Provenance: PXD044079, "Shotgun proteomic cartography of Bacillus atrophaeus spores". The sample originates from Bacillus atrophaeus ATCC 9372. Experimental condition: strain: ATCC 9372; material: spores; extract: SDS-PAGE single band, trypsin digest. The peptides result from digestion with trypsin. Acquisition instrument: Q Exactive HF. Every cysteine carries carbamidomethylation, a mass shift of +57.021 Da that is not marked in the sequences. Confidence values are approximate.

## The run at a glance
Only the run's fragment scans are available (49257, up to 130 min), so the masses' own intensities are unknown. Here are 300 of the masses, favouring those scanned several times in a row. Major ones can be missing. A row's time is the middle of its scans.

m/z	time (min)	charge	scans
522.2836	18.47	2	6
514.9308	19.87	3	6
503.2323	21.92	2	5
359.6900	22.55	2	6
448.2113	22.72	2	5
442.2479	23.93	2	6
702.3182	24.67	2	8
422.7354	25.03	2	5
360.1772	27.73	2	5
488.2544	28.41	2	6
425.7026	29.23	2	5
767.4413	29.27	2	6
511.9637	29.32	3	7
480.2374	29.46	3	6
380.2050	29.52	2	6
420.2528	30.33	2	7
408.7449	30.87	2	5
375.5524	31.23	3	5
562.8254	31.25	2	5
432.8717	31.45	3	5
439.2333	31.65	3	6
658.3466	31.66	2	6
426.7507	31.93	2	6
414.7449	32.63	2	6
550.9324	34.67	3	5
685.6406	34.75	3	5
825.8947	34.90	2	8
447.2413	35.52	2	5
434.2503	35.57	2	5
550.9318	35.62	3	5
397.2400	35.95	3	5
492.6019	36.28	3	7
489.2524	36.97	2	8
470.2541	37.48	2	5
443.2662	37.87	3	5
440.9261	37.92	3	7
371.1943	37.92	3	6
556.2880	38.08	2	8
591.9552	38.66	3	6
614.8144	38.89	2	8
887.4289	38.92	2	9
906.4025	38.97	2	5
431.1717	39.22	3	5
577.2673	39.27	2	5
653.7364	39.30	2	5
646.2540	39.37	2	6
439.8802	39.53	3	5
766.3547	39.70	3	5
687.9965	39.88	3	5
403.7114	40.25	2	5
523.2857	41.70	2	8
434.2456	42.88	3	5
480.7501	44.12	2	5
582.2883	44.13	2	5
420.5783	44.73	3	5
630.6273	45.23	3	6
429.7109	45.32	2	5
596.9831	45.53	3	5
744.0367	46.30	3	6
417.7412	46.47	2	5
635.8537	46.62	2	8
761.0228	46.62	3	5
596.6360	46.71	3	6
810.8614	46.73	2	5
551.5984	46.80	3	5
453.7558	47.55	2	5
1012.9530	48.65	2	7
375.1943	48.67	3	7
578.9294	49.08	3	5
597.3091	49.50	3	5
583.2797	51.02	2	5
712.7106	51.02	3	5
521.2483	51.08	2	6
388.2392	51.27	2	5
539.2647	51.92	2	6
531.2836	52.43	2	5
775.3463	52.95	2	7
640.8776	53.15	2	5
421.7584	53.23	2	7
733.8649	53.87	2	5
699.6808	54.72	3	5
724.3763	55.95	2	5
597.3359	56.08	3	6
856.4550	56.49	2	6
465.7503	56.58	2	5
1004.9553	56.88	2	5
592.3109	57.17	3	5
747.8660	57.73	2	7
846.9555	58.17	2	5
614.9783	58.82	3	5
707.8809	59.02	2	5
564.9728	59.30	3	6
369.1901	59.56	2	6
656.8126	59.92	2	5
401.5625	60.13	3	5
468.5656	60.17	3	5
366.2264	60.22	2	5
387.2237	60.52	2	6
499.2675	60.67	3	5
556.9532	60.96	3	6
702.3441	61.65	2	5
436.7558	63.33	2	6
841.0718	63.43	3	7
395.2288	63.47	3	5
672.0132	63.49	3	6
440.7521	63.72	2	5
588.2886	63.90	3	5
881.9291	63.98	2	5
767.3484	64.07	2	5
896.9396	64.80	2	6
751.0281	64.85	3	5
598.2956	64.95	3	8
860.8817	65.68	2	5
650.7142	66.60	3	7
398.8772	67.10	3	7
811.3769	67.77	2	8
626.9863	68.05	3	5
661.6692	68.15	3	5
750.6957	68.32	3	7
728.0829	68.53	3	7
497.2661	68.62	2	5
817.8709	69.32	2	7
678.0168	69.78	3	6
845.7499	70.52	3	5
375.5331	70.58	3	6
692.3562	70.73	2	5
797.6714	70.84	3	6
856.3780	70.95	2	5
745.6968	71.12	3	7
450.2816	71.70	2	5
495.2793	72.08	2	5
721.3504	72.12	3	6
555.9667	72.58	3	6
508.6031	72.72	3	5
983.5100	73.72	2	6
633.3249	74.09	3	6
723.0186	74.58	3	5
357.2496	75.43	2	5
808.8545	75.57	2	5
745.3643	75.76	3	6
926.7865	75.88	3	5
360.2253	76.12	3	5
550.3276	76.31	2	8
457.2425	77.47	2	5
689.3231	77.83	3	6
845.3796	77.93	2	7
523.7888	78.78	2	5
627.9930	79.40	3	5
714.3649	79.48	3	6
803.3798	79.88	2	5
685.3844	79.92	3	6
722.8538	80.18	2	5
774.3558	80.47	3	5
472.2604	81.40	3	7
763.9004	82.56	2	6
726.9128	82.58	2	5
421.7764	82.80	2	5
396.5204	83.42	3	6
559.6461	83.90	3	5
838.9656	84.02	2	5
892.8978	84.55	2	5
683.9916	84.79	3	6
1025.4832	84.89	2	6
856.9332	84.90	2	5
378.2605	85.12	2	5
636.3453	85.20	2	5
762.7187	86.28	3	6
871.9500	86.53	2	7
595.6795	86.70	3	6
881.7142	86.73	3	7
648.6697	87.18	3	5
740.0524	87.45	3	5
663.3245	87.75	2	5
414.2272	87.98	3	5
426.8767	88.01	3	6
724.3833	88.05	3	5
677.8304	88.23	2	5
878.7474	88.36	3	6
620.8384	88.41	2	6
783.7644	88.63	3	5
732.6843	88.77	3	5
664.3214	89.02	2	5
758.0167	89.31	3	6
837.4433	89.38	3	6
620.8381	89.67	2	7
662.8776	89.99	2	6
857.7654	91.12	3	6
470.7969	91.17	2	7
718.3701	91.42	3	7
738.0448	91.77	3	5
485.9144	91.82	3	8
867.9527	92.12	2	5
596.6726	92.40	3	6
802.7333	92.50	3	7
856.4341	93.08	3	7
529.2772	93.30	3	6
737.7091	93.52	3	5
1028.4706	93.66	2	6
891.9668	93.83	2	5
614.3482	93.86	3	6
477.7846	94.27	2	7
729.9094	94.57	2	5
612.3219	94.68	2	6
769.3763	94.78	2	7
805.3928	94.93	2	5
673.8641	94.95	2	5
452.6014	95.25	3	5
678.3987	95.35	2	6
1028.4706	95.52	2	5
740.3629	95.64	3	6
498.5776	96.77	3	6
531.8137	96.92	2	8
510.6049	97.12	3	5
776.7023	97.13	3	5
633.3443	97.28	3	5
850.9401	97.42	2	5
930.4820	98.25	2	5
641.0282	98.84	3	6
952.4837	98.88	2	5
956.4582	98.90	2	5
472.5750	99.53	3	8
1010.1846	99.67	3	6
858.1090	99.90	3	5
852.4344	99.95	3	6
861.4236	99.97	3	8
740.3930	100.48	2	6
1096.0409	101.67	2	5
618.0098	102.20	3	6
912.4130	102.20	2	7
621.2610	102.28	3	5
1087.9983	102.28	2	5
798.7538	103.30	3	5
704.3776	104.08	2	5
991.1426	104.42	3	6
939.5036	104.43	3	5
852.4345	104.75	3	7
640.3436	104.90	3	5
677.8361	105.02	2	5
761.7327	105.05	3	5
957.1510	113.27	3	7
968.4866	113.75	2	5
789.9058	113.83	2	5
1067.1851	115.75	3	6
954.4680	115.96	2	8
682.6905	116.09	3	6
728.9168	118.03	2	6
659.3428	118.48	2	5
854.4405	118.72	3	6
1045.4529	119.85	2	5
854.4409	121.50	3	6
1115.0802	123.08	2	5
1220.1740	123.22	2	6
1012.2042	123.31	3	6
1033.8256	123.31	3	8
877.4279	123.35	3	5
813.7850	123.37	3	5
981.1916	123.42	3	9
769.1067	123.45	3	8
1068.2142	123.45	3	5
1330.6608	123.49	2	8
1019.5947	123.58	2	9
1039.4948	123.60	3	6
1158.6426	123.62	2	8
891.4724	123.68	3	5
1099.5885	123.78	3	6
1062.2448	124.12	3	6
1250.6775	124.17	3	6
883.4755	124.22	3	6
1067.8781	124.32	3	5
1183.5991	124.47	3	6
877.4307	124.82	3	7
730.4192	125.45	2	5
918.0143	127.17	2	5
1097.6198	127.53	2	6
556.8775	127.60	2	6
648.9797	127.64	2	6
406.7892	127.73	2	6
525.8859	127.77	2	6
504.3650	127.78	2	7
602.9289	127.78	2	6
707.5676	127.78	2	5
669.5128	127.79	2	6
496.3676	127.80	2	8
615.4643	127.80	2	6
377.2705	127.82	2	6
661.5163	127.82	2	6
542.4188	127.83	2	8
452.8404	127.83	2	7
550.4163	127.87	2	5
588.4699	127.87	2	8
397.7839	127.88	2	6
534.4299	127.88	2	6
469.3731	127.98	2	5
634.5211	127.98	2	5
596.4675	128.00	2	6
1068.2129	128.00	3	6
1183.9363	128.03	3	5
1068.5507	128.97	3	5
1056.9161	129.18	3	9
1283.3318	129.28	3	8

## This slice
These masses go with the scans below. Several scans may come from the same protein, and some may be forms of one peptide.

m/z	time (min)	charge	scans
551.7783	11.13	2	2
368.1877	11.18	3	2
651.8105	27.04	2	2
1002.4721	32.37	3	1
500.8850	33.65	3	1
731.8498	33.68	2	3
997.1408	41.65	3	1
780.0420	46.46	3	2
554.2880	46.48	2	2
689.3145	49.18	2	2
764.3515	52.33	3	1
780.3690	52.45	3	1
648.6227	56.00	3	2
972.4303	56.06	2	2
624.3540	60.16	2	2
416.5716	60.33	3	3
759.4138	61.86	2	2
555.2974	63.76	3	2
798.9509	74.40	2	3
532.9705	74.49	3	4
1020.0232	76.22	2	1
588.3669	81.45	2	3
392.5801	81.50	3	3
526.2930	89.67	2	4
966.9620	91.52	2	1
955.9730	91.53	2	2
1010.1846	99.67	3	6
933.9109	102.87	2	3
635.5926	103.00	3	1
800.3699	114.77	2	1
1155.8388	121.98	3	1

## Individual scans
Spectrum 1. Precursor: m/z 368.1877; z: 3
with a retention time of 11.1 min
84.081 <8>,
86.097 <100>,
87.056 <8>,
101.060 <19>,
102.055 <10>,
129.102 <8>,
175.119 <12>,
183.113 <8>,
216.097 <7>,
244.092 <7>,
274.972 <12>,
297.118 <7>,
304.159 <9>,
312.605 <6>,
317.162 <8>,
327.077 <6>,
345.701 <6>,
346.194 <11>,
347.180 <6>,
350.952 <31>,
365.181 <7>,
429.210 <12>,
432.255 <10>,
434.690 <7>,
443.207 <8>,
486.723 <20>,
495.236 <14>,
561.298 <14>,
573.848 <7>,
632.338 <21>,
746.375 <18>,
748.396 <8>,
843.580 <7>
Match: LNENAEKER (99%)
Ion assignments:
  175.119 y1
  304.159 y2
  432.255 y3
  561.298 y4
  632.338 y5
  746.375 y6
  495.236 y8^2+
  365.181 y6-NH3^2+
  429.210 y7-H2O^2+
  486.723 y8-NH3^2+
  216.097 NE-CO internal
  244.092 NE internal
  84.081 imm(K-NH3)
  86.097 imm(L/I)
  87.056 imm(N)
  102.055 imm(E)

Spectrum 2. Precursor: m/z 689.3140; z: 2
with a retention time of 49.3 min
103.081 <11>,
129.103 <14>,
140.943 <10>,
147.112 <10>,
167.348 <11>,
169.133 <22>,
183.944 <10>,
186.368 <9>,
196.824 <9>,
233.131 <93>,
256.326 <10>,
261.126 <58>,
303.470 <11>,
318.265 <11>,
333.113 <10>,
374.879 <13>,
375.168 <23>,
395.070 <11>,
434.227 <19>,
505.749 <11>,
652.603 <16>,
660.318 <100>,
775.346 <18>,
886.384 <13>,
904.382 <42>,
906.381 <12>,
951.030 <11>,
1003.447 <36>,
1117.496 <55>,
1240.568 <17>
Match: M(ox)LNVEDPETGEK (99%)
Ion assignments:
  147.112 y1
  434.227 y4
  660.318 y6
  775.346 y7
  904.382 y8
  1003.447 y9
  1117.496 y10
  261.126 b2
  375.168 b3
  129.103 y1-H2O
  886.384 y8-H2O
  233.131 a2

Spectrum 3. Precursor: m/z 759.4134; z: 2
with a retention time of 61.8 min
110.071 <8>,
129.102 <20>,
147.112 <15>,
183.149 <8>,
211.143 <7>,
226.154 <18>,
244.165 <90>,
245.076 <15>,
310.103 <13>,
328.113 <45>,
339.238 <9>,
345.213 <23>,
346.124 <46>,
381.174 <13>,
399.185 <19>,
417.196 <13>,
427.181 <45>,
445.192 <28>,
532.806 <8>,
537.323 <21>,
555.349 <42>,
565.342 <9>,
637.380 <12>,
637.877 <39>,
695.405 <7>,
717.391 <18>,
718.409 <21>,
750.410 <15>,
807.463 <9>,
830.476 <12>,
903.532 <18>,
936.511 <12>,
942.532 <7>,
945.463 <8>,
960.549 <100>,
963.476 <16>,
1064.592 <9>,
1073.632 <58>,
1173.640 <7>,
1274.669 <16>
Match: EDTVIGGKYPITPK (99%)
Ion assignments:
  147.112 y1
  244.165 y2
  345.213 y3
  555.349 y5
  718.409 y6
  903.532 y8
  960.549 y9
  1073.632 y10
  537.323 y10^2+
  637.380 y12^2+
  245.076 b2
  346.124 b3
  445.192 b4
  963.476 b9
  1274.669 b12
  129.102 y1-H2O
  226.154 y2-H2O
  942.532 y9-H2O
  328.113 b3-H2O
  427.181 b4-H2O
  945.463 b9-H2O
  417.196 a4
  750.410 precursor-H2O^2+
  183.149 PI-CO internal
  211.143 PI internal

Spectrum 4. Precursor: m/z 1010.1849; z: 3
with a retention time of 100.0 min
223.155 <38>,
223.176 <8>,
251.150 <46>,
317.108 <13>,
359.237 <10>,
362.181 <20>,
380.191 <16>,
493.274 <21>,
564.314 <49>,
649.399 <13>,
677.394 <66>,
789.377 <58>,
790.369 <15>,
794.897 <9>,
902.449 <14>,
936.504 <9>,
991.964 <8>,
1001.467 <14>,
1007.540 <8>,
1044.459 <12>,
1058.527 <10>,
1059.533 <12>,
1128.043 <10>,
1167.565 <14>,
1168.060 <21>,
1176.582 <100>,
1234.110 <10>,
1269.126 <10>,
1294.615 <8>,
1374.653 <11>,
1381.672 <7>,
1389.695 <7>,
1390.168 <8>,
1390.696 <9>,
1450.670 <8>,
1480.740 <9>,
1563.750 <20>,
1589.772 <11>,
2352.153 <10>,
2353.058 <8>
Match: HIEIALPPGVTYQEGDHLGVLPSNSQEK (90%)
Ion assignments:
  789.377 y7
  902.449 y8
  1058.527 y10
  1480.740 y14
  1001.467 y18^2+
  1128.043 y21^2+
  2352.153 y22
  1176.582 y22^2+
  1389.695 y26^2+
  251.150 b2
  380.191 b3
  493.274 b4
  564.314 b5
  677.394 b6
  1167.565 y22-H2O^2+
  1168.060 y22-NH3^2+
  362.181 b3-H2O
  794.897 b15-NH3^2+
  223.155 a2
  649.399 a6
  1059.533 y10 isotope

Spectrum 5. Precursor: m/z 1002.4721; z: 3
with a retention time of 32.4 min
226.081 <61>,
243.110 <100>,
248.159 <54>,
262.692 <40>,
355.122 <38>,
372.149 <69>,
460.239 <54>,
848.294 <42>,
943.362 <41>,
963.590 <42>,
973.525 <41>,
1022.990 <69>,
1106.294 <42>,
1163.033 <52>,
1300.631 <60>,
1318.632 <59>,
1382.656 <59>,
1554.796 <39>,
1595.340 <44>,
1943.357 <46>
Match: NQEAM(ox)NSAVLTSDEKAPDDQKEKPDTK (90%)
Ion assignments:
  248.159 y2
  460.239 y4
  973.525 y8
  1300.631 y11
  1022.990 y18^2+
  243.110 b2
  372.149 b3
  226.081 b2-NH3
  355.122 b3-NH3

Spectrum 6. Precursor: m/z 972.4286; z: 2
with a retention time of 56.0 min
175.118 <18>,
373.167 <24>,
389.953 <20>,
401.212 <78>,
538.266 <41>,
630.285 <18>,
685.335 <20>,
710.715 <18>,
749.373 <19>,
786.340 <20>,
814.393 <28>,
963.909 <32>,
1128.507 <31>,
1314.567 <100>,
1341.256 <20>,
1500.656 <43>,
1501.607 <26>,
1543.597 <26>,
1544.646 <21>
Match: DKEAWGENAEEFHPER (99%)
Ion assignments:
  175.118 y1
  401.212 y3
  538.266 y4
  685.335 y5
  814.393 y6
  1128.507 y9
  1314.567 y11
  1500.656 y12
  786.340 y13^2+
  373.167 b3
  630.285 b5
  963.909 precursor-NH3^2+

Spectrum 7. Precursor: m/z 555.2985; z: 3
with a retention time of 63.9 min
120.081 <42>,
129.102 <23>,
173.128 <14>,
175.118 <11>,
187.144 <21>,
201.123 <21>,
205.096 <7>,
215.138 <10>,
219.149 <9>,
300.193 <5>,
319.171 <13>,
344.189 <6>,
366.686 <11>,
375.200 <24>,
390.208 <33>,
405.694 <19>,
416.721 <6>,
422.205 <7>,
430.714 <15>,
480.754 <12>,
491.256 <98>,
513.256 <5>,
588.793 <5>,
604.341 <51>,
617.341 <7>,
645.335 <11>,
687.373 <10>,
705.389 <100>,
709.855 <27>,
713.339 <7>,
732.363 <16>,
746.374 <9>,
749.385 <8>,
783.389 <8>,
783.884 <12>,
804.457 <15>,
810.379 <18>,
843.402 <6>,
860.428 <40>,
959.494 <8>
Match: FGLKGNDQVTLTASGR (99%)
Ion assignments:
  175.118 y1
  319.171 y3
  390.208 y4
  491.256 y5
  604.341 y6
  705.389 y7
  804.457 y8
  205.096 b2
  617.341 b6
  732.363 b7
  366.686 b7^2+
  860.428 b8
  430.714 b8^2+
  959.494 b9
  687.373 y7-H2O
  344.189 y7-H2O^2+
  843.402 b8-NH3
  422.205 b8-NH3^2+
  173.128 VT-CO internal
  187.144 TL-CO internal
  201.123 VT internal
  215.138 TL internal
  120.081 imm(F)

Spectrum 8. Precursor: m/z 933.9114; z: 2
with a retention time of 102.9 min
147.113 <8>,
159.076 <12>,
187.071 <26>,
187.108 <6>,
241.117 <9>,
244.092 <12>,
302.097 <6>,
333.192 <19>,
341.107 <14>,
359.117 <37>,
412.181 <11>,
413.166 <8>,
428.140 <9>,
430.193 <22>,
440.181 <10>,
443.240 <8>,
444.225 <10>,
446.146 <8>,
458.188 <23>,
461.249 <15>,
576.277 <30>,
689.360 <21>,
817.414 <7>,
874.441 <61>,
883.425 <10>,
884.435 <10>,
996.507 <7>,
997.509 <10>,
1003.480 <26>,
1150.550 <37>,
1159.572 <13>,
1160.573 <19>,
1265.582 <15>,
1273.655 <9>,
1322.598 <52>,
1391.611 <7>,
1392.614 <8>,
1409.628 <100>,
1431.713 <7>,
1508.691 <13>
Match: GEGDVSGDFEGQLDQWK (99%)
Ion assignments:
  147.113 y1
  333.192 y2
  461.249 y3
  576.277 y4
  689.360 y5
  817.414 y6
  874.441 y7
  1003.480 y8
  1150.550 y9
  1265.582 y10
  1322.598 y11
  1409.628 y12
  1508.691 y13
  187.071 b2
  244.092 b3
  359.117 b4
  458.188 b5
  443.240 y3-H2O
  444.225 y3-NH3
  1391.611 y12-H2O
  1392.614 y12-NH3
  341.107 b4-H2O
  440.181 b5-H2O
  159.076 a2
  430.193 a5
  187.108 VS internal
  302.097 EGD internal

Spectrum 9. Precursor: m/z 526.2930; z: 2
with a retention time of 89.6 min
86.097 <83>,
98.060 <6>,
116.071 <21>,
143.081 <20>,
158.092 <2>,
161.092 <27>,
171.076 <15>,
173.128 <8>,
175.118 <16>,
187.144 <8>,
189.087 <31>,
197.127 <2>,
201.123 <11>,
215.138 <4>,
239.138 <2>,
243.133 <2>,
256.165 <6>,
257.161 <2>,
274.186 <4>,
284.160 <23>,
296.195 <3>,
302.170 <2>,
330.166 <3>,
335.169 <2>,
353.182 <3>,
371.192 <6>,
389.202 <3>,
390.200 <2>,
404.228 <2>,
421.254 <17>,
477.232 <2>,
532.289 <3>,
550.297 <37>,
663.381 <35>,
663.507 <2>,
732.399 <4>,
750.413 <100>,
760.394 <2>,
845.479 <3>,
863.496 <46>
Match: STLSLEFVR (99%)
Ion assignments:
  175.118 y1
  274.186 y2
  421.254 y3
  550.297 y4
  663.381 y5
  750.413 y6
  863.496 y7
  189.087 b2
  302.170 b3
  389.202 b4
  158.092 y1-NH3
  257.161 y2-NH3
  404.228 y3-NH3
  532.289 y4-H2O
  732.399 y6-H2O
  845.479 y7-H2O
  171.076 b2-H2O
  284.160 b3-H2O
  371.192 b4-H2O
  161.092 a2
  173.128 LS-CO internal
  187.144 TL-CO internal
  197.127 TL-H2O internal
  201.123 LS internal
  215.138 TL internal
  243.133 LE internal
  330.166 SLE internal
  390.200 LEF internal
  477.232 SLEF internal
  86.097 imm(L/I)

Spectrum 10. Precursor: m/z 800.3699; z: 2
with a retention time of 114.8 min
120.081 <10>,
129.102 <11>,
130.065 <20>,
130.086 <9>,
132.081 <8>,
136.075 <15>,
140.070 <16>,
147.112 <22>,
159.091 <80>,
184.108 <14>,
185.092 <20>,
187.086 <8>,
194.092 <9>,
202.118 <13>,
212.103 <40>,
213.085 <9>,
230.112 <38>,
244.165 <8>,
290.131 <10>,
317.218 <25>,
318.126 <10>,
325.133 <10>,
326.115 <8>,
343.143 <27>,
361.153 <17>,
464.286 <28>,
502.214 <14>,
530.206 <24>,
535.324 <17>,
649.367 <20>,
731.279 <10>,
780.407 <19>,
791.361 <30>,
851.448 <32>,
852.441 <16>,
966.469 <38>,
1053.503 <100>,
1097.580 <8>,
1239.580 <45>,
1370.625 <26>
Match: QTMWSDAMNAFGLK (99%)
Ion assignments:
  147.112 y1
  317.218 y3
  464.286 y4
  535.324 y5
  649.367 y6
  780.407 y7
  851.448 y8
  966.469 y9
  1053.503 y10
  1239.580 y11
  1370.625 y12
  230.112 b2
  361.153 b3
  129.102 y1-H2O
  130.086 y1-NH3
  212.103 b2-H2O
  213.085 b2-NH3
  343.143 b3-H2O
  530.206 b4-NH3
  731.279 b6-H2O
  202.118 a2
  791.361 precursor-H2O^2+
  290.131 MW-CO internal
  318.126 MW internal
  120.081 imm(F)
  159.091 imm(W)

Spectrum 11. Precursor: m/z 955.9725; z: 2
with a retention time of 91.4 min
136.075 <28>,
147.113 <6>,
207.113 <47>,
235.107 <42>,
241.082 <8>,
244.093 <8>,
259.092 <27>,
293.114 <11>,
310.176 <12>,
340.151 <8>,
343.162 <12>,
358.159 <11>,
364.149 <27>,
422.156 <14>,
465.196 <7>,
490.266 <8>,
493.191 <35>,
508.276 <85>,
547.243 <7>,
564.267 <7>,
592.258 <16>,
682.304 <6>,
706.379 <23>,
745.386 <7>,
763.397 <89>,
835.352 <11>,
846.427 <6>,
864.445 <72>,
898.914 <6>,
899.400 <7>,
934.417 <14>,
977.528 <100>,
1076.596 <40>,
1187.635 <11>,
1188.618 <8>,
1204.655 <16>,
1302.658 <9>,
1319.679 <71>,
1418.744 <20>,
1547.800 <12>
Match: AYEEVDQVLTGPTPTYK (99%)
Ion assignments:
  147.113 y1
  310.176 y2
  508.276 y4
  706.379 y6
  763.397 y7
  864.445 y8
  977.528 y9
  1076.596 y10
  1204.655 y11
  1319.679 y12
  1418.744 y13
  1547.800 y14
  235.107 b2
  364.149 b3
  493.191 b4
  592.258 b5
  835.352 b7
  934.417 b8
  490.266 y4-H2O
  745.386 y7-H2O
  846.427 y8-H2O
  1187.635 y11-NH3
  1302.658 y12-NH3
  207.113 a2
  465.196 a4
  564.267 a5
  241.082 EE-H2O internal
  244.093 DQ internal
  259.092 EE internal
  293.114 YE internal
  340.151 EEV-H2O internal
  343.162 VDQ internal
  358.159 EEV internal
  422.156 YEE internal
  136.075 imm(Y)

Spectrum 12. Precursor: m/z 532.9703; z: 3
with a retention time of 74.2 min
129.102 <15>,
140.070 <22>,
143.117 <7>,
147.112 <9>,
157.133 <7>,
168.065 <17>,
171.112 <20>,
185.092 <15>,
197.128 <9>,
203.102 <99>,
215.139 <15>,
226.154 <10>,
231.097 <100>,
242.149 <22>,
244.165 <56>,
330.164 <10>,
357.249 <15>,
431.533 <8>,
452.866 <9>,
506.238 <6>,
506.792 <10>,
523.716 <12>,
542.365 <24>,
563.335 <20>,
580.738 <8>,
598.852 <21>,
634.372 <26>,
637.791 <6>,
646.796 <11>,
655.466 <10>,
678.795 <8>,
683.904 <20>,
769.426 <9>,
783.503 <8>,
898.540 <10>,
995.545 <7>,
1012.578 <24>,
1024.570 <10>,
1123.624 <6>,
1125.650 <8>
Match: TEVAALNDQIGKLPK (99%)
Ion assignments:
  147.112 y1
  244.165 y2
  357.249 y3
  542.365 y5
  783.503 y7
  898.540 y8
  1012.578 y9
  506.792 y9^2+
  1125.650 y10
  563.335 y10^2+
  598.852 y11^2+
  634.372 y12^2+
  683.904 y13^2+
  231.097 b2
  330.164 b3
  129.102 y1-H2O
  226.154 y2-H2O
  995.545 y9-NH3
  203.102 a2
  143.117 VA-CO internal
  171.112 VA internal
  242.149 QI internal

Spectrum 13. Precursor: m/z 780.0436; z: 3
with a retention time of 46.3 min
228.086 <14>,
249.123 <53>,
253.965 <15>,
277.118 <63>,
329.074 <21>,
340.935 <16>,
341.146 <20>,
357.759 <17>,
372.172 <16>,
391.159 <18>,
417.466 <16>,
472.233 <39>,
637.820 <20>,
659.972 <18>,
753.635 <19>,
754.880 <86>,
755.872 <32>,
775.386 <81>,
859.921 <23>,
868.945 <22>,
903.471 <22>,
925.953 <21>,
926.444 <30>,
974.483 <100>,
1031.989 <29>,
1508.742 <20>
Match: FENPDQVPHHAYKPFGNGQR (90%)
Ion assignments:
  775.386 y7
  903.471 y8
  637.820 y11^2+
  1508.742 y13
  754.880 y13^2+
  925.953 y16^2+
  974.483 y17^2+
  277.118 b2
  391.159 b3
  859.921 y15-NH3^2+
  249.123 a2
  341.146 ENP internal

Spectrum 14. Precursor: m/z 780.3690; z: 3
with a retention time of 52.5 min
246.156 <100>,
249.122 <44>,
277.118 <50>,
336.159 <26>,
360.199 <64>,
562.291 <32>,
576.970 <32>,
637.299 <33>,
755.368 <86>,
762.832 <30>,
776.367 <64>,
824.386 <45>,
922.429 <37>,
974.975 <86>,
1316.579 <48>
Against scan 13, this peptide measures about 0.98 Da heavier. The peaks in common include scan 13's b2. Shifted by that mass, divided by the ion's charge: scan 13's y7 to 776.367, y13^2+ to 755.368, y17^2+ to 974.975.
Match: FENPDQVPHHAYKPFGN(deam)GQR (90%)
Ion assignments:
  360.199 y3
  776.367 y7
  755.368 y13^2+
  974.975 y17^2+
  277.118 b2
  249.122 a2

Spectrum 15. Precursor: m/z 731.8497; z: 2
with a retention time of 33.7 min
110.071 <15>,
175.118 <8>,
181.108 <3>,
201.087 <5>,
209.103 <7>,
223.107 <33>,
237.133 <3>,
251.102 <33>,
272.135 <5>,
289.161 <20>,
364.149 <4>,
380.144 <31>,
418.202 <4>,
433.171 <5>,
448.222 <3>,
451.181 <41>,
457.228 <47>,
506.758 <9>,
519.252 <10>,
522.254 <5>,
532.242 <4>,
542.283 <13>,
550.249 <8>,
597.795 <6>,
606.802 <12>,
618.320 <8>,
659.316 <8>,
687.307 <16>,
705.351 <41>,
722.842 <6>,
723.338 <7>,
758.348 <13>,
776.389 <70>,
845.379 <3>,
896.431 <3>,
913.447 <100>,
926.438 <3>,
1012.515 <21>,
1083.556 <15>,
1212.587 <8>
Match: SYEAVHASVTENR (99%)
Ion assignments:
  175.118 y1
  289.161 y2
  418.202 y3
  519.252 y4
  618.320 y5
  705.351 y6
  776.389 y7
  913.447 y8
  457.228 y8^2+
  1012.515 y9
  506.758 y9^2+
  1083.556 y10
  542.283 y10^2+
  1212.587 y11
  606.802 y11^2+
  251.102 b2
  380.144 b3
  451.181 b4
  550.249 b5
  687.307 b6
  758.348 b7
  845.379 b8
  272.135 y2-NH3
  448.222 y8-H2O^2+
  597.795 y11-H2O^2+
  433.171 b4-H2O
  532.242 b5-H2O
  926.438 b9-H2O
  223.107 a2
  522.254 a5
  659.316 a6
  722.842 precursor-H2O^2+
  723.338 precursor-NH3^2+
  181.108 HA-CO internal
  201.087 EA internal
  209.103 HA internal
  237.133 VH internal
  364.149 YEA internal
  110.071 imm(H)

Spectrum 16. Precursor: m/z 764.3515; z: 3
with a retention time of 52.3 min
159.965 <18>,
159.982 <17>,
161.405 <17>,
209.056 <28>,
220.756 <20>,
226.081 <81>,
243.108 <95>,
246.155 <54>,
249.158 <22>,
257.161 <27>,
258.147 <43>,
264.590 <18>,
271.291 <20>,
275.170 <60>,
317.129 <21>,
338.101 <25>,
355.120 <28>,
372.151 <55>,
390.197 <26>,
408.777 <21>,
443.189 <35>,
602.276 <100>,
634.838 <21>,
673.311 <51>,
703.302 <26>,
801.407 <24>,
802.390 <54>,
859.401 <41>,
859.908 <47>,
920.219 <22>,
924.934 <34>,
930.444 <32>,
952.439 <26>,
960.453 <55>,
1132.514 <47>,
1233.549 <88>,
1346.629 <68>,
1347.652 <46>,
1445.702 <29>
Match: NQEAMNSAVLTSDEKAPDDQK (99%)
Ion assignments:
  275.170 y2
  390.197 y3
  602.276 y5
  673.311 y6
  801.407 y7
  930.444 y8
  1132.514 y10
  1233.549 y11
  1346.629 y12
  1445.702 y13
  802.390 y15^2+
  859.401 y16^2+
  924.934 y17^2+
  960.453 y18^2+
  243.108 b2
  372.151 b3
  443.189 b4
  257.161 y2-H2O
  258.147 y2-NH3
  226.081 b2-NH3
  355.120 b3-NH3
  317.129 AMN internal
  859.908 y16^2+ isotope

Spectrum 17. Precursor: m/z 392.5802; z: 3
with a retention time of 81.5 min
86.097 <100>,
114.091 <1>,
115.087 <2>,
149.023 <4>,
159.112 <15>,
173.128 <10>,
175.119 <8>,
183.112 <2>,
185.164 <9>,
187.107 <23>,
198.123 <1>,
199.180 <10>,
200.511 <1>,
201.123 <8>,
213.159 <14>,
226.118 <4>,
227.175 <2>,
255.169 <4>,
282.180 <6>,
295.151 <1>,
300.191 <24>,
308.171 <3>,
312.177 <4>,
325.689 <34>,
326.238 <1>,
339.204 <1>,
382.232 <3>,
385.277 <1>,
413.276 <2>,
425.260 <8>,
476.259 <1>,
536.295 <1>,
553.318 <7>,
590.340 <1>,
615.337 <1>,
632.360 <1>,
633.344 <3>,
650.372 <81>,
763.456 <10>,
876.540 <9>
Match: ISVLIPQLHR (99%)
Ion assignments:
  175.119 y1
  312.177 y2
  425.260 y3
  553.318 y4
  650.372 y5
  325.689 y5^2+
  763.456 y6
  382.232 y6^2+
  876.540 y7
  201.123 b2
  300.191 b3
  413.276 b4
  295.151 y2-NH3
  536.295 y4-NH3
  633.344 y5-NH3
  183.112 b2-H2O
  282.180 b3-H2O
  173.128 a2
  385.277 a4
  159.112 SV-CO internal
  185.164 VL-CO internal
  187.107 SV internal
  198.123 PQ-CO internal
  199.180 LI-CO internal
  213.159 VL internal
  226.118 PQ internal
  227.175 LI internal
  339.204 IPQ internal
  476.259 PQLH internal
  86.097 imm(L/I)

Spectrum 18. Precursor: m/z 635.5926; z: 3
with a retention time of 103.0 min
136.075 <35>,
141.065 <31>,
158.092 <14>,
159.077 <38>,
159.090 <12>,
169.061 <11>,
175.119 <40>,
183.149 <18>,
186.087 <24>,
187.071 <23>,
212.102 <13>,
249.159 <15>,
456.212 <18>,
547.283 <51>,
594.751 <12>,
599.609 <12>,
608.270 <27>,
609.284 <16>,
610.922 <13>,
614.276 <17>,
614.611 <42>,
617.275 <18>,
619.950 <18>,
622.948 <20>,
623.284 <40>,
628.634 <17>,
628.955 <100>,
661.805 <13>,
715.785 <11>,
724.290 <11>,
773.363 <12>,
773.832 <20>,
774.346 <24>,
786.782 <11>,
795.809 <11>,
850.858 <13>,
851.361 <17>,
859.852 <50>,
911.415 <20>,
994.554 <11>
Match: none found

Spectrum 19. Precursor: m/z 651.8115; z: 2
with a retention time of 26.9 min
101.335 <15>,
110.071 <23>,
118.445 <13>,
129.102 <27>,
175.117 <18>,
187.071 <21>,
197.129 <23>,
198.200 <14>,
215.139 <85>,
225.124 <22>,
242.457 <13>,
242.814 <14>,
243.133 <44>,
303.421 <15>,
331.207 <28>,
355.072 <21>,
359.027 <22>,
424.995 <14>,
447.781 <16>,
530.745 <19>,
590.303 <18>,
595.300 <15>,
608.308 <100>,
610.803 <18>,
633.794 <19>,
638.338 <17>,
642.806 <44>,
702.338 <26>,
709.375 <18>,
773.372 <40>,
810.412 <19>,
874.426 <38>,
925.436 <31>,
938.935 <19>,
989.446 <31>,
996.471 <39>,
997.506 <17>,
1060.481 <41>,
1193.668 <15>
Match: ELADTASM(ox)HGVR (99%)
Ion assignments:
  175.117 y1
  331.207 y3
  702.338 y6
  773.372 y7
  874.426 y8
  989.446 y9
  1060.481 y10
  530.745 y10^2+
  243.133 b2
  638.338 y6-CH4SO
  709.375 y7-CH4SO
  225.124 b2-H2O
  215.139 a2
  642.806 precursor-H2O^2+
  187.071 AD internal
  110.071 imm(H)

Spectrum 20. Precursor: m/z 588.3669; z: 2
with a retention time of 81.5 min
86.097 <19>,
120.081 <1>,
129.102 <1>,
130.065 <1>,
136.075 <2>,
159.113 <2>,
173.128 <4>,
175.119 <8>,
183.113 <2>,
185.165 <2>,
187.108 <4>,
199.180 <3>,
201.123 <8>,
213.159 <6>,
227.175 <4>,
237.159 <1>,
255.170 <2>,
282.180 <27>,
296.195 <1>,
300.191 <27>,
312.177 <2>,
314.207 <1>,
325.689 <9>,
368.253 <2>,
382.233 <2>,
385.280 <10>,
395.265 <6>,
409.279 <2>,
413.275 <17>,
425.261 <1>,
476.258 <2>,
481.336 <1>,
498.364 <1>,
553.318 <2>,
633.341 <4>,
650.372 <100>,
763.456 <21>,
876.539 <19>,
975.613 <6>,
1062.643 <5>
The same neutral mass as scan 17, in a different charge state and at about the same time. The peaks in common include scan 17's y2, y3, y4, y5, y5^2+, y6, y6^2+ and y7.
Match: ISVLIPQLHR (99%)
Ion assignments:
  175.119 y1
  312.177 y2
  425.261 y3
  553.318 y4
  650.372 y5
  325.689 y5^2+
  763.456 y6
  382.233 y6^2+
  876.539 y7
  975.613 y8
  1062.643 y9
  201.123 b2
  300.191 b3
  413.275 b4
  633.341 y5-NH3
  183.113 b2-H2O
  282.180 b3-H2O
  395.265 b4-H2O
  173.128 a2
  385.280 a4
  159.113 SV-CO internal
  185.165 VL-CO internal
  187.108 SV internal
  199.180 LI-CO internal
  213.159 VL internal
  227.175 LI internal
  476.258 PQLH internal
  86.097 imm(L/I)

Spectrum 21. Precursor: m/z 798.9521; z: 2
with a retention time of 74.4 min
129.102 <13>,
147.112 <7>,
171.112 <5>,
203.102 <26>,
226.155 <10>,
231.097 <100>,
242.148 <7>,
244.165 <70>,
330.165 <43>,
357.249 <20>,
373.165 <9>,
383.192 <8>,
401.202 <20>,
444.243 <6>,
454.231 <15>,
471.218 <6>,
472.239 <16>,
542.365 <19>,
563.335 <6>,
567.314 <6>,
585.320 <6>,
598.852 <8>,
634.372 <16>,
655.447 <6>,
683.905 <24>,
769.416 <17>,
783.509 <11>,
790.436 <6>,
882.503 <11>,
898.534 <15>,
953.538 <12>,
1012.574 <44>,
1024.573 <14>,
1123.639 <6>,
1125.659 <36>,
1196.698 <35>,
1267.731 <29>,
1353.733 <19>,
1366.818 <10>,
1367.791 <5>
The same neutral mass as scan 12, in a different charge state and at about the same time. Shared peaks include that scan's y7, y8, y9, y10, y10^2+, y11^2+, y12^2+ and y13^2+.
Match: TEVAALNDQIGKLPK (99%)
Ion assignments:
  147.112 y1
  244.165 y2
  357.249 y3
  542.365 y5
  655.447 y6
  783.509 y7
  898.534 y8
  1012.574 y9
  1125.659 y10
  563.335 y10^2+
  1196.698 y11
  598.852 y11^2+
  1267.731 y12
  634.372 y12^2+
  683.905 y13^2+
  231.097 b2
  330.165 b3
  401.202 b4
  472.239 b5
  585.320 b6
  1353.733 b13
  129.102 y1-H2O
  226.155 y2-H2O
  383.192 b4-H2O
  454.231 b5-H2O
  567.314 b6-H2O
  203.102 a2
  444.243 a5
  790.436 precursor-NH3^2+
  171.112 VA internal
  242.148 QI internal
  471.218 LNDQ internal

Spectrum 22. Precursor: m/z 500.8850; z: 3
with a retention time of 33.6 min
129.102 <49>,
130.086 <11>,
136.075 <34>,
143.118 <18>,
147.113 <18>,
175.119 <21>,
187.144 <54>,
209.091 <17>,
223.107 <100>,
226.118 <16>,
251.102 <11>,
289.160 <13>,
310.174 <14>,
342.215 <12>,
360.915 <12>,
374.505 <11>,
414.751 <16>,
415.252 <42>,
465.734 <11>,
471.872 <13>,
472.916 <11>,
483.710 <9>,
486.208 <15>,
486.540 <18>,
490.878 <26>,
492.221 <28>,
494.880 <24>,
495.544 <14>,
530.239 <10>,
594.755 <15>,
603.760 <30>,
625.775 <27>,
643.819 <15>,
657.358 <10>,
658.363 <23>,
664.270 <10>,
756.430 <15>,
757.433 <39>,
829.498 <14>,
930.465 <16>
Match: no peptide assigned

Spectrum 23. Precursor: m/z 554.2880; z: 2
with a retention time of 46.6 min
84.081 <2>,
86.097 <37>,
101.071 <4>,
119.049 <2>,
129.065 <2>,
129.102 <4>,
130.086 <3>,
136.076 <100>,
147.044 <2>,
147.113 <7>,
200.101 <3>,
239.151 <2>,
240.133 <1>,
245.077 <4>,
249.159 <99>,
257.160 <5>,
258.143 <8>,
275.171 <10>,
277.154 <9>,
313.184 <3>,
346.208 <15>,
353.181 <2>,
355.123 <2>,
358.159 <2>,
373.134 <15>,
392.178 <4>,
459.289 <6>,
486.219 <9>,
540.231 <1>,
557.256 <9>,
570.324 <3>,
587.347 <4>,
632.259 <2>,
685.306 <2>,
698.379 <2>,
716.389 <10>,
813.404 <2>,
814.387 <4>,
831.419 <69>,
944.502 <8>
Match: YIDEQLAQK (99%)
Ion assignments:
  147.113 y1
  275.171 y2
  346.208 y3
  459.289 y4
  587.347 y5
  716.389 y6
  831.419 y7
  944.502 y8
  277.154 b2
  392.178 b3
  129.102 y1-H2O
  130.086 y1-NH3
  257.160 y2-H2O
  258.143 y2-NH3
  570.324 y5-NH3
  698.379 y6-H2O
  813.404 y7-H2O
  814.387 y7-NH3
  632.259 b5-NH3
  249.159 a2
  200.101 AQ internal
  245.077 DE internal
  313.184 QLA internal
  355.123 DEQ-H2O internal
  358.159 IDE internal
  373.134 DEQ internal
  486.219 IDEQ internal
  84.081 imm(K-NH3)
  86.097 imm(L/I)
  101.071 imm(Q)
  136.076 imm(Y)

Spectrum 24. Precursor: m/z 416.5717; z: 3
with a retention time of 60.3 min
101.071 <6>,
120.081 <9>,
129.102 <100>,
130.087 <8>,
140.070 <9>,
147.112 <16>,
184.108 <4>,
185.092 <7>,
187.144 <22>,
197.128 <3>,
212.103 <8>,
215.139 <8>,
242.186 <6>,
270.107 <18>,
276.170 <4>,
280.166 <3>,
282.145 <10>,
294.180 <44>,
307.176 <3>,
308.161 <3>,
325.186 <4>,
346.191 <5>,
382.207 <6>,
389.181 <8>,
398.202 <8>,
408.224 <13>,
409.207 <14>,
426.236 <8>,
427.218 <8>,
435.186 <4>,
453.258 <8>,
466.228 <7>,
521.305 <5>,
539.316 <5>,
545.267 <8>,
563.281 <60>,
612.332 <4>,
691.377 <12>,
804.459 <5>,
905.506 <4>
Match: QTLTLKPGDFK (99%)
Ion assignments:
  147.112 y1
  294.180 y2
  409.207 y3
  466.228 y4
  563.281 y5
  282.145 y5^2+
  691.377 y6
  346.191 y6^2+
  804.459 y7
  905.506 y8
  453.258 y8^2+
  129.102 y1-H2O
  130.087 y1-NH3
  276.170 y2-H2O
  545.267 y5-H2O
  212.103 b2-H2O
  325.186 b3-H2O
  426.236 b4-H2O
  427.218 b4-NH3
  539.316 b5-H2O
  101.071 a1
  187.144 TL-CO internal
  197.128 TL-H2O internal
  215.139 TL internal
  242.186 LK internal
  270.107 PGD internal
  398.202 KPGD internal
  120.081 imm(F)

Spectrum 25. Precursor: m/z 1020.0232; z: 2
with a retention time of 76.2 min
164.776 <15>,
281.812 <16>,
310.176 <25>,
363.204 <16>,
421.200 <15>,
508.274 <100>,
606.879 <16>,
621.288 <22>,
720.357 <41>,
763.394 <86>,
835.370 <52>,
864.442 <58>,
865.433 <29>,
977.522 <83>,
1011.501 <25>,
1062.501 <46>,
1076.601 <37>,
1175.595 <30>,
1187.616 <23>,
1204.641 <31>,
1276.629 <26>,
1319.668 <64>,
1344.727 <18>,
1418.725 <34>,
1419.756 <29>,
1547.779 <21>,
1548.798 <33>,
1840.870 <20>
Against scan 11, the neutral mass is about 128.10 Da heavier. The peaks in common include that scan's y7, y8, y9, y10, y11, y12, y13 and y14. Shifted by that mass: that scan's b2 to 363.204 (b3 here), b4 to 621.288 (b5 here), b5 to 720.357 (b6 here), b8 to 1062.501 (b9 here).
Match: KAYEEVDQVLTGPTPTYK (99%)
Ion assignments:
  310.176 y2
  508.274 y4
  763.394 y7
  864.442 y8
  977.522 y9
  1076.601 y10
  1204.641 y11
  1319.668 y12
  1418.725 y13
  1547.779 y14
  363.204 b3
  621.288 b5
  720.357 b6
  835.370 b7
  1062.501 b9
  1175.595 b10
  1276.629 b11
  865.433 b16^2+
  1187.616 y11-NH3
  1011.501 precursor-NH3^2+

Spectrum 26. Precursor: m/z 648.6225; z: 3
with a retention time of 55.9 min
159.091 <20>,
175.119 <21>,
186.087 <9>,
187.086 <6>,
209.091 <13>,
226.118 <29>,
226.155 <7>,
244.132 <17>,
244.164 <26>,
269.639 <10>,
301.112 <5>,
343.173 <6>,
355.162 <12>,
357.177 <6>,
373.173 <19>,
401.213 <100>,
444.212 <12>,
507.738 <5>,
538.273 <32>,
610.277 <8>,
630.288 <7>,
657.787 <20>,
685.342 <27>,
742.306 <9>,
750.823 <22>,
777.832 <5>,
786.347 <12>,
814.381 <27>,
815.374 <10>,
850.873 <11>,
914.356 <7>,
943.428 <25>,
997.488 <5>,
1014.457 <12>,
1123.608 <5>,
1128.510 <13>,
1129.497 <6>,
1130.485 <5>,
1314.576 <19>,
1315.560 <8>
Same neutral mass as scan 6, at another charge and at about the same time. Recurring here: scan 6's y1, y3, y4, y5, y6, y9, y11 and y13^2+.
Match: DKEAWGENAEEFHPER (99%)
Ion assignments:
  175.119 y1
  401.213 y3
  538.273 y4
  269.639 y4^2+
  685.342 y5
  343.173 y5^2+
  814.381 y6
  943.428 y7
  1014.457 y8
  507.738 y8^2+
  1128.510 y9
  1314.576 y11
  657.787 y11^2+
  750.823 y12^2+
  786.347 y13^2+
  850.873 y14^2+
  610.277 y15^3+
  244.132 b2
  373.173 b3
  187.086 b3^2+
  444.212 b4
  630.288 b5
  1130.485 b10
  742.306 y12-NH3^2+
  777.832 y13-NH3^2+
  226.118 b2-H2O
  355.162 b3-H2O
  186.087 NA internal
  301.112 GEN internal
  159.091 imm(W)

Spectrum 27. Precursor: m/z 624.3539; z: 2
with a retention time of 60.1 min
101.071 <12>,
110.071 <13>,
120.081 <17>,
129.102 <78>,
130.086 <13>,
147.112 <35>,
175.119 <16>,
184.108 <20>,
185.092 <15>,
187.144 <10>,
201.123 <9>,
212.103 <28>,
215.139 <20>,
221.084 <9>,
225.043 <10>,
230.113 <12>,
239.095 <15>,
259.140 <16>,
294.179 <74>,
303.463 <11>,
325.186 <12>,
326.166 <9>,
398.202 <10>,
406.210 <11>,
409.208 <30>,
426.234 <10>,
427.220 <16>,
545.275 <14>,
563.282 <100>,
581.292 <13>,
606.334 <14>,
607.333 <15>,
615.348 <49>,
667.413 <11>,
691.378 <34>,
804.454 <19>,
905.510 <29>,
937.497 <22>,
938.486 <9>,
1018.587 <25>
The same neutral mass as scan 24, in a different charge state and at about the same time. Shared peaks include that scan's y1, y2, y3, y5, y6, y7 and y8.
Match: QTLTLKPGDFK (99%)
Ion assignments:
  147.112 y1
  294.179 y2
  409.208 y3
  563.282 y5
  691.378 y6
  804.454 y7
  905.510 y8
  1018.587 y9
  230.113 b2
  129.102 y1-H2O
  130.086 y1-NH3
  545.275 y5-H2O
  212.103 b2-H2O
  325.186 b3-H2O
  326.166 b3-NH3
  426.234 b4-H2O
  427.220 b4-NH3
  667.413 b6-H2O
  937.497 b9-NH3
  101.071 a1
  615.348 precursor-H2O^2+
  187.144 TL-CO internal
  215.139 TL internal
  398.202 KPGD internal
  120.081 imm(F)

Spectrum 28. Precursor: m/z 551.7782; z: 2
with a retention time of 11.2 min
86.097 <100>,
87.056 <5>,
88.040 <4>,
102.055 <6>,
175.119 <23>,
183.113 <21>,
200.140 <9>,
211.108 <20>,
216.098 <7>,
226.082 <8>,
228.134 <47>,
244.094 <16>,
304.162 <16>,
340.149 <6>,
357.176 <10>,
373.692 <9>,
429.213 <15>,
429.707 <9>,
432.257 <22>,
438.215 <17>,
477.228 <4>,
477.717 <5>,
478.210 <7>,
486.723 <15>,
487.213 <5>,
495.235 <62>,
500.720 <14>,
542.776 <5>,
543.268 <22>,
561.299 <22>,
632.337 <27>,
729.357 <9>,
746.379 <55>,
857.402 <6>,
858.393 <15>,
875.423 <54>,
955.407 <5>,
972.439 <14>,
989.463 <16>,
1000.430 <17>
Same neutral mass as scan 1, in a different charge state and at about the same time. The peaks in common include that scan's y1, y2, y3, y4, y5, y6 and y8^2+.
Match: LNENAEKER (99%)
Ion assignments:
  175.119 y1
  304.162 y2
  432.257 y3
  561.299 y4
  632.337 y5
  746.379 y6
  373.692 y6^2+
  875.423 y7
  438.215 y7^2+
  989.463 y8
  495.235 y8^2+
  228.134 b2
  357.176 b3
  729.357 y6-NH3
  858.393 y7-NH3
  429.213 y7-H2O^2+
  972.439 y8-NH3
  486.723 y8-NH3^2+
  211.108 b2-NH3
  340.149 b3-NH3
  200.140 a2
  542.776 precursor-H2O^2+
  543.268 precursor-NH3^2+
  216.098 NE-CO internal
  226.082 NE-H2O internal
  244.094 NE internal
  86.097 imm(L/I)
  87.056 imm(N)
  102.055 imm(E)

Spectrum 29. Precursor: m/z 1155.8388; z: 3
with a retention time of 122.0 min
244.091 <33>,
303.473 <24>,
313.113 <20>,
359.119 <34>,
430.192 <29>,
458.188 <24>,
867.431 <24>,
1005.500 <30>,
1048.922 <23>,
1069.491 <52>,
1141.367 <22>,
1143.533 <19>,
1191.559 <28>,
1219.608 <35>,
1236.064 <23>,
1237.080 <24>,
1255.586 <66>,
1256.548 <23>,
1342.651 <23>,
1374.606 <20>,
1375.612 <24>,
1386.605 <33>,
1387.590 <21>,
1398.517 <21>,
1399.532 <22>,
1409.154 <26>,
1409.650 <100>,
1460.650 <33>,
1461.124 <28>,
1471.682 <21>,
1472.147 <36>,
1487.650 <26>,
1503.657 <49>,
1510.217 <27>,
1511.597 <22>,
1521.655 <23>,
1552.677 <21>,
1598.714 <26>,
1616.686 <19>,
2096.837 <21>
Match: GEGDVSGDFEGQLDQWKQTMWSDAM(ox)NAFGLK picked at isotope +2 (60%); GEGDVSGDFEGQLDQWKQ(deam)TMWSDAM(ox)NAFGLK picked at isotope +1 (15%); GEGDVSGDFEGQ(deam)LDQWKQTMWSDAM(ox)NAFGLK picked at isotope +1 (10%)
Ion assignments, assuming the first:
  867.431 y8
  1069.491 y10
  1255.586 y11
  1386.605 y12
  1487.650 y13
  1143.533 y19^2+
  1236.064 y21^2+
  1503.657 y26^2+
  244.091 b3
  359.119 b4
  458.188 b5
  1005.500 y10-CH4SO
  1598.714 y14-NH3
  430.192 a5

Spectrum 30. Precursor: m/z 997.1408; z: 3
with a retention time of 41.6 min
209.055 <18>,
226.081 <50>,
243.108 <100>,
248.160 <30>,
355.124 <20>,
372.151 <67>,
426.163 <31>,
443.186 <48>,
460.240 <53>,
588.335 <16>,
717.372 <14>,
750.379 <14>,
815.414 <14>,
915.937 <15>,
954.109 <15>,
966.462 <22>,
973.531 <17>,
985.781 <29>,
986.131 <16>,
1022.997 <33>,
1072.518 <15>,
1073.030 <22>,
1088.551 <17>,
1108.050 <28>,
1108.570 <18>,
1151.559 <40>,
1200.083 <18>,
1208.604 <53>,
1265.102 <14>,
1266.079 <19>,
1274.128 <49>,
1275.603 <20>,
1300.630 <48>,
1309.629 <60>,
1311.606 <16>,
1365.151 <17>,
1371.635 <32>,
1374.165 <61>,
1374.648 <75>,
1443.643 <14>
Compared with scan 5, this peptide measures about 15.99 Da lighter. Recurring here: that scan's b2, b3, y2, y4, y8, y11 and y18^2+.
Match: NQEAMNSAVLTSDEKAPDDQKEKPDTK (99%)
Ion assignments:
  248.160 y2
  460.240 y4
  588.335 y5
  717.372 y6
  973.531 y8
  1088.551 y9
  1300.630 y11
  750.379 y13^2+
  915.937 y16^2+
  966.462 y17^2+
  1022.997 y18^2+
  1072.518 y19^2+
  1108.050 y20^2+
  1151.559 y21^2+
  1208.604 y22^2+
  1274.128 y23^2+
  1309.629 y24^2+
  1374.165 y25^2+
  243.108 b2
  372.151 b3
  443.186 b4
  1371.635 b25^2+
  1200.083 y22-NH3^2+
  1265.102 y23-H2O^2+
  1365.151 y25-H2O^2+
  226.081 b2-NH3
  355.124 b3-NH3
  426.163 b4-NH3

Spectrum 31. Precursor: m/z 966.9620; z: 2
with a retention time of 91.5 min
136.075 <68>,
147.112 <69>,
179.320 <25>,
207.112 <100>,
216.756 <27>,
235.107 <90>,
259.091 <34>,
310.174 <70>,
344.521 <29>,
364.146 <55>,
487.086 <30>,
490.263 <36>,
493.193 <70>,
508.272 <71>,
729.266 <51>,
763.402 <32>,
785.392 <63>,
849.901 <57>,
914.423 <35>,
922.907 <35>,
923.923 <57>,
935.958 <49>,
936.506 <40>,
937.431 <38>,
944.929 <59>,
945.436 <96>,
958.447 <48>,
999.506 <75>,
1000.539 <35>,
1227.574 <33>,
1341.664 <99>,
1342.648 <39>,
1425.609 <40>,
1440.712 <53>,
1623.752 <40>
Compared with scan 11, this peptide measures about 21.98 Da heavier. Recurring here: that scan's b2, b3, b4, y1, y2, y4 and y7. Moved by the same mass: scan 11's y12 to 1341.664, y13 to 1440.712.
Match: AYEEVDQVLTGPTPTYK and a sodium ion in place of a proton (+21.982 Da), position not fixed by the fragments (90%)
Ion assignments:
  147.112 y1
  310.174 y2
  508.272 y4
  763.402 y7
  1341.664 y12
  1440.712 y13
  785.392 y14^2+
  849.901 y15^2+
  235.107 b2
  364.146 b3
  493.193 b4
  729.266 b6
  1227.574 b11
  1623.752 b15
  490.263 y4-H2O
  207.112 a2
  958.447 precursor-NH3^2+
  259.091 EE internal
  136.075 imm(Y)

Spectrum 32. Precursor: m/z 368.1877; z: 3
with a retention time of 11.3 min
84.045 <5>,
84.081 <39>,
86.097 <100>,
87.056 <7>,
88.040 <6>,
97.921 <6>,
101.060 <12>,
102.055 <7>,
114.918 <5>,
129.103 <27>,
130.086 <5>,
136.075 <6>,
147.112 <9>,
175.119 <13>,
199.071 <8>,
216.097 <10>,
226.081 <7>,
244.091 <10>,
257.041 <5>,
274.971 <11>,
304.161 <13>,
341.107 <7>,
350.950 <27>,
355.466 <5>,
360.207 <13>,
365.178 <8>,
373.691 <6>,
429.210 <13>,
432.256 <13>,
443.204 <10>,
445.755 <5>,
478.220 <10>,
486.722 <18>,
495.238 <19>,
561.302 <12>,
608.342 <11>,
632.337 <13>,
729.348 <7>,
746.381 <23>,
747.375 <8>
Same precursor as scan 1 and at about the same time. The peaks in common include scan 1's y1, y2, y3, y4, y5, y6 and y8^2+.
Match: LNENAEKER (99%)
Ion assignments:
  175.119 y1
  304.161 y2
  432.256 y3
  561.302 y4
  632.337 y5
  746.381 y6
  373.691 y6^2+
  495.238 y8^2+
  729.348 y6-NH3
  365.178 y6-NH3^2+
  429.210 y7-H2O^2+
  486.722 y8-NH3^2+
  216.097 NE-CO internal
  226.081 NE-H2O internal
  244.091 NE internal
  84.045 imm(E-H2O)
  84.081 imm(K-NH3)
  86.097 imm(L/I)
  87.056 imm(N)
  102.055 imm(E)

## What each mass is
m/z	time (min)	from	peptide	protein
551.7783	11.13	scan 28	LNENAEKER	Bifunctional cytochrome P450/NADPH--P450 reductase (A0ABN3Z921)
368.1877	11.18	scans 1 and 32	LNENAEKER	Bifunctional cytochrome P450/NADPH--P450 reductase (A0ABN3Z921)
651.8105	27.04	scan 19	ELADTASM(ox)HGVR	Bifunctional cytochrome P450/NADPH--P450 reductase (A0ABN3Z921)
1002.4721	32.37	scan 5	NQEAM(ox)NSAVLTSDEKAPDDQKEKPDTK	Bifunctional cytochrome P450/NADPH--P450 reductase (A0ABN3Z921)
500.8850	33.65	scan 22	unassigned	-
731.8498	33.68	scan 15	SYEAVHASVTENR	Bifunctional cytochrome P450/NADPH--P450 reductase (A0ABN3Z921)
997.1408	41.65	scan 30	NQEAMNSAVLTSDEKAPDDQKEKPDTK	Bifunctional cytochrome P450/NADPH--P450 reductase (A0ABN3Z921)
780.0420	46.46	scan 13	FENPDQVPHHAYKPFGNGQR	Bifunctional cytochrome P450/NADPH--P450 reductase (A0ABN3Z921)
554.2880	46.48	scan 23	YIDEQLAQK	Bifunctional cytochrome P450/NADPH--P450 reductase (A0ABN3Z921)
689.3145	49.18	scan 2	M(ox)LNVEDPETGEK	Bifunctional cytochrome P450/NADPH--P450 reductase (A0ABN3Z921)
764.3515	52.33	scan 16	NQEAMNSAVLTSDEKAPDDQK	Bifunctional cytochrome P450/NADPH--P450 reductase (A0ABN3Z921)
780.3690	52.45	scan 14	FENPDQVPHHAYKPFGN(deam)GQR	Bifunctional cytochrome P450/NADPH--P450 reductase (A0ABN3Z921)
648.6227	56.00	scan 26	DKEAWGENAEEFHPER	Bifunctional cytochrome P450/NADPH--P450 reductase (A0ABN3Z921)
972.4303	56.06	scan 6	DKEAWGENAEEFHPER	Bifunctional cytochrome P450/NADPH--P450 reductase (A0ABN3Z921)
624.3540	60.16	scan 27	QTLTLKPGDFK	Bifunctional cytochrome P450/NADPH--P450 reductase (A0ABN3Z921)
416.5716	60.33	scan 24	QTLTLKPGDFK	Bifunctional cytochrome P450/NADPH--P450 reductase (A0ABN3Z921)
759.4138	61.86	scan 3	EDTVIGGKYPITPK	Bifunctional cytochrome P450/NADPH--P450 reductase (A0ABN3Z921)
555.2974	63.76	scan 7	FGLKGNDQVTLTASGR	Bifunctional cytochrome P450/NADPH--P450 reductase (A0ABN3Z921)
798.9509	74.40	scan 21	TEVAALNDQIGKLPK	Bifunctional cytochrome P450/NADPH--P450 reductase (A0ABN3Z921)
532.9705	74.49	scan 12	TEVAALNDQIGKLPK	Bifunctional cytochrome P450/NADPH--P450 reductase (A0ABN3Z921)
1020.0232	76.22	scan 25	KAYEEVDQVLTGPTPTYK	Bifunctional cytochrome P450/NADPH--P450 reductase (A0ABN3Z921)
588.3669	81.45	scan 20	ISVLIPQLHR	Bifunctional cytochrome P450/NADPH--P450 reductase (A0ABN3Z921)
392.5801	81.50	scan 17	ISVLIPQLHR	Bifunctional cytochrome P450/NADPH--P450 reductase (A0ABN3Z921)
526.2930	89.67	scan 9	STLSLEFVR	Bifunctional cytochrome P450/NADPH--P450 reductase (A0ABN3Z921)
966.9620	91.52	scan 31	AYEEVDQVLTGPTPTYK with a sodium ion in place of a proton (+21.982 Da); the site is not settled	Bifunctional cytochrome P450/NADPH--P450 reductase (A0ABN3Z921)
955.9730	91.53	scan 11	AYEEVDQVLTGPTPTYK	Bifunctional cytochrome P450/NADPH--P450 reductase (A0ABN3Z921)
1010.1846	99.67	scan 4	HIEIALPPGVTYQEGDHLGVLPSNSQEK	Bifunctional cytochrome P450/NADPH--P450 reductase (A0ABN3Z921)
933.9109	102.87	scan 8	GEGDVSGDFEGQLDQWK	Bifunctional cytochrome P450/NADPH--P450 reductase (A0ABN3Z921)
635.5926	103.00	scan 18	unassigned	-
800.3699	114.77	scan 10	QTMWSDAMNAFGLK	Bifunctional cytochrome P450/NADPH--P450 reductase (A0ABN3Z921)
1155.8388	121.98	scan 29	GEGDVSGDFEGQLDQWKQTMWSDAM(ox)NAFGLK picked at isotope +2 (uncertain)	Bifunctional cytochrome P450/NADPH--P450 reductase (A0ABN3Z921)

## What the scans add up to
- Scans 1, 2, 3, 4, 5, 6, 7, 8, 9, 10, 11, 12, 13, 14, 15, 16, 17, 19, 20, 21, 23, 24, 25, 26, 27, 28, 29, 30, 31 and 32: 21 peptides of Bifunctional cytochrome P450/NADPH--P450 reductase (BATR1942_01195, A0ABN3Z921). These scans cover residues 240-251, 292-309, 340-353, 356-401, 438-448, 455-481, 510-536, 595-603, 612-660, 670-682, 695-722 and 730-745 of its 1061 residues.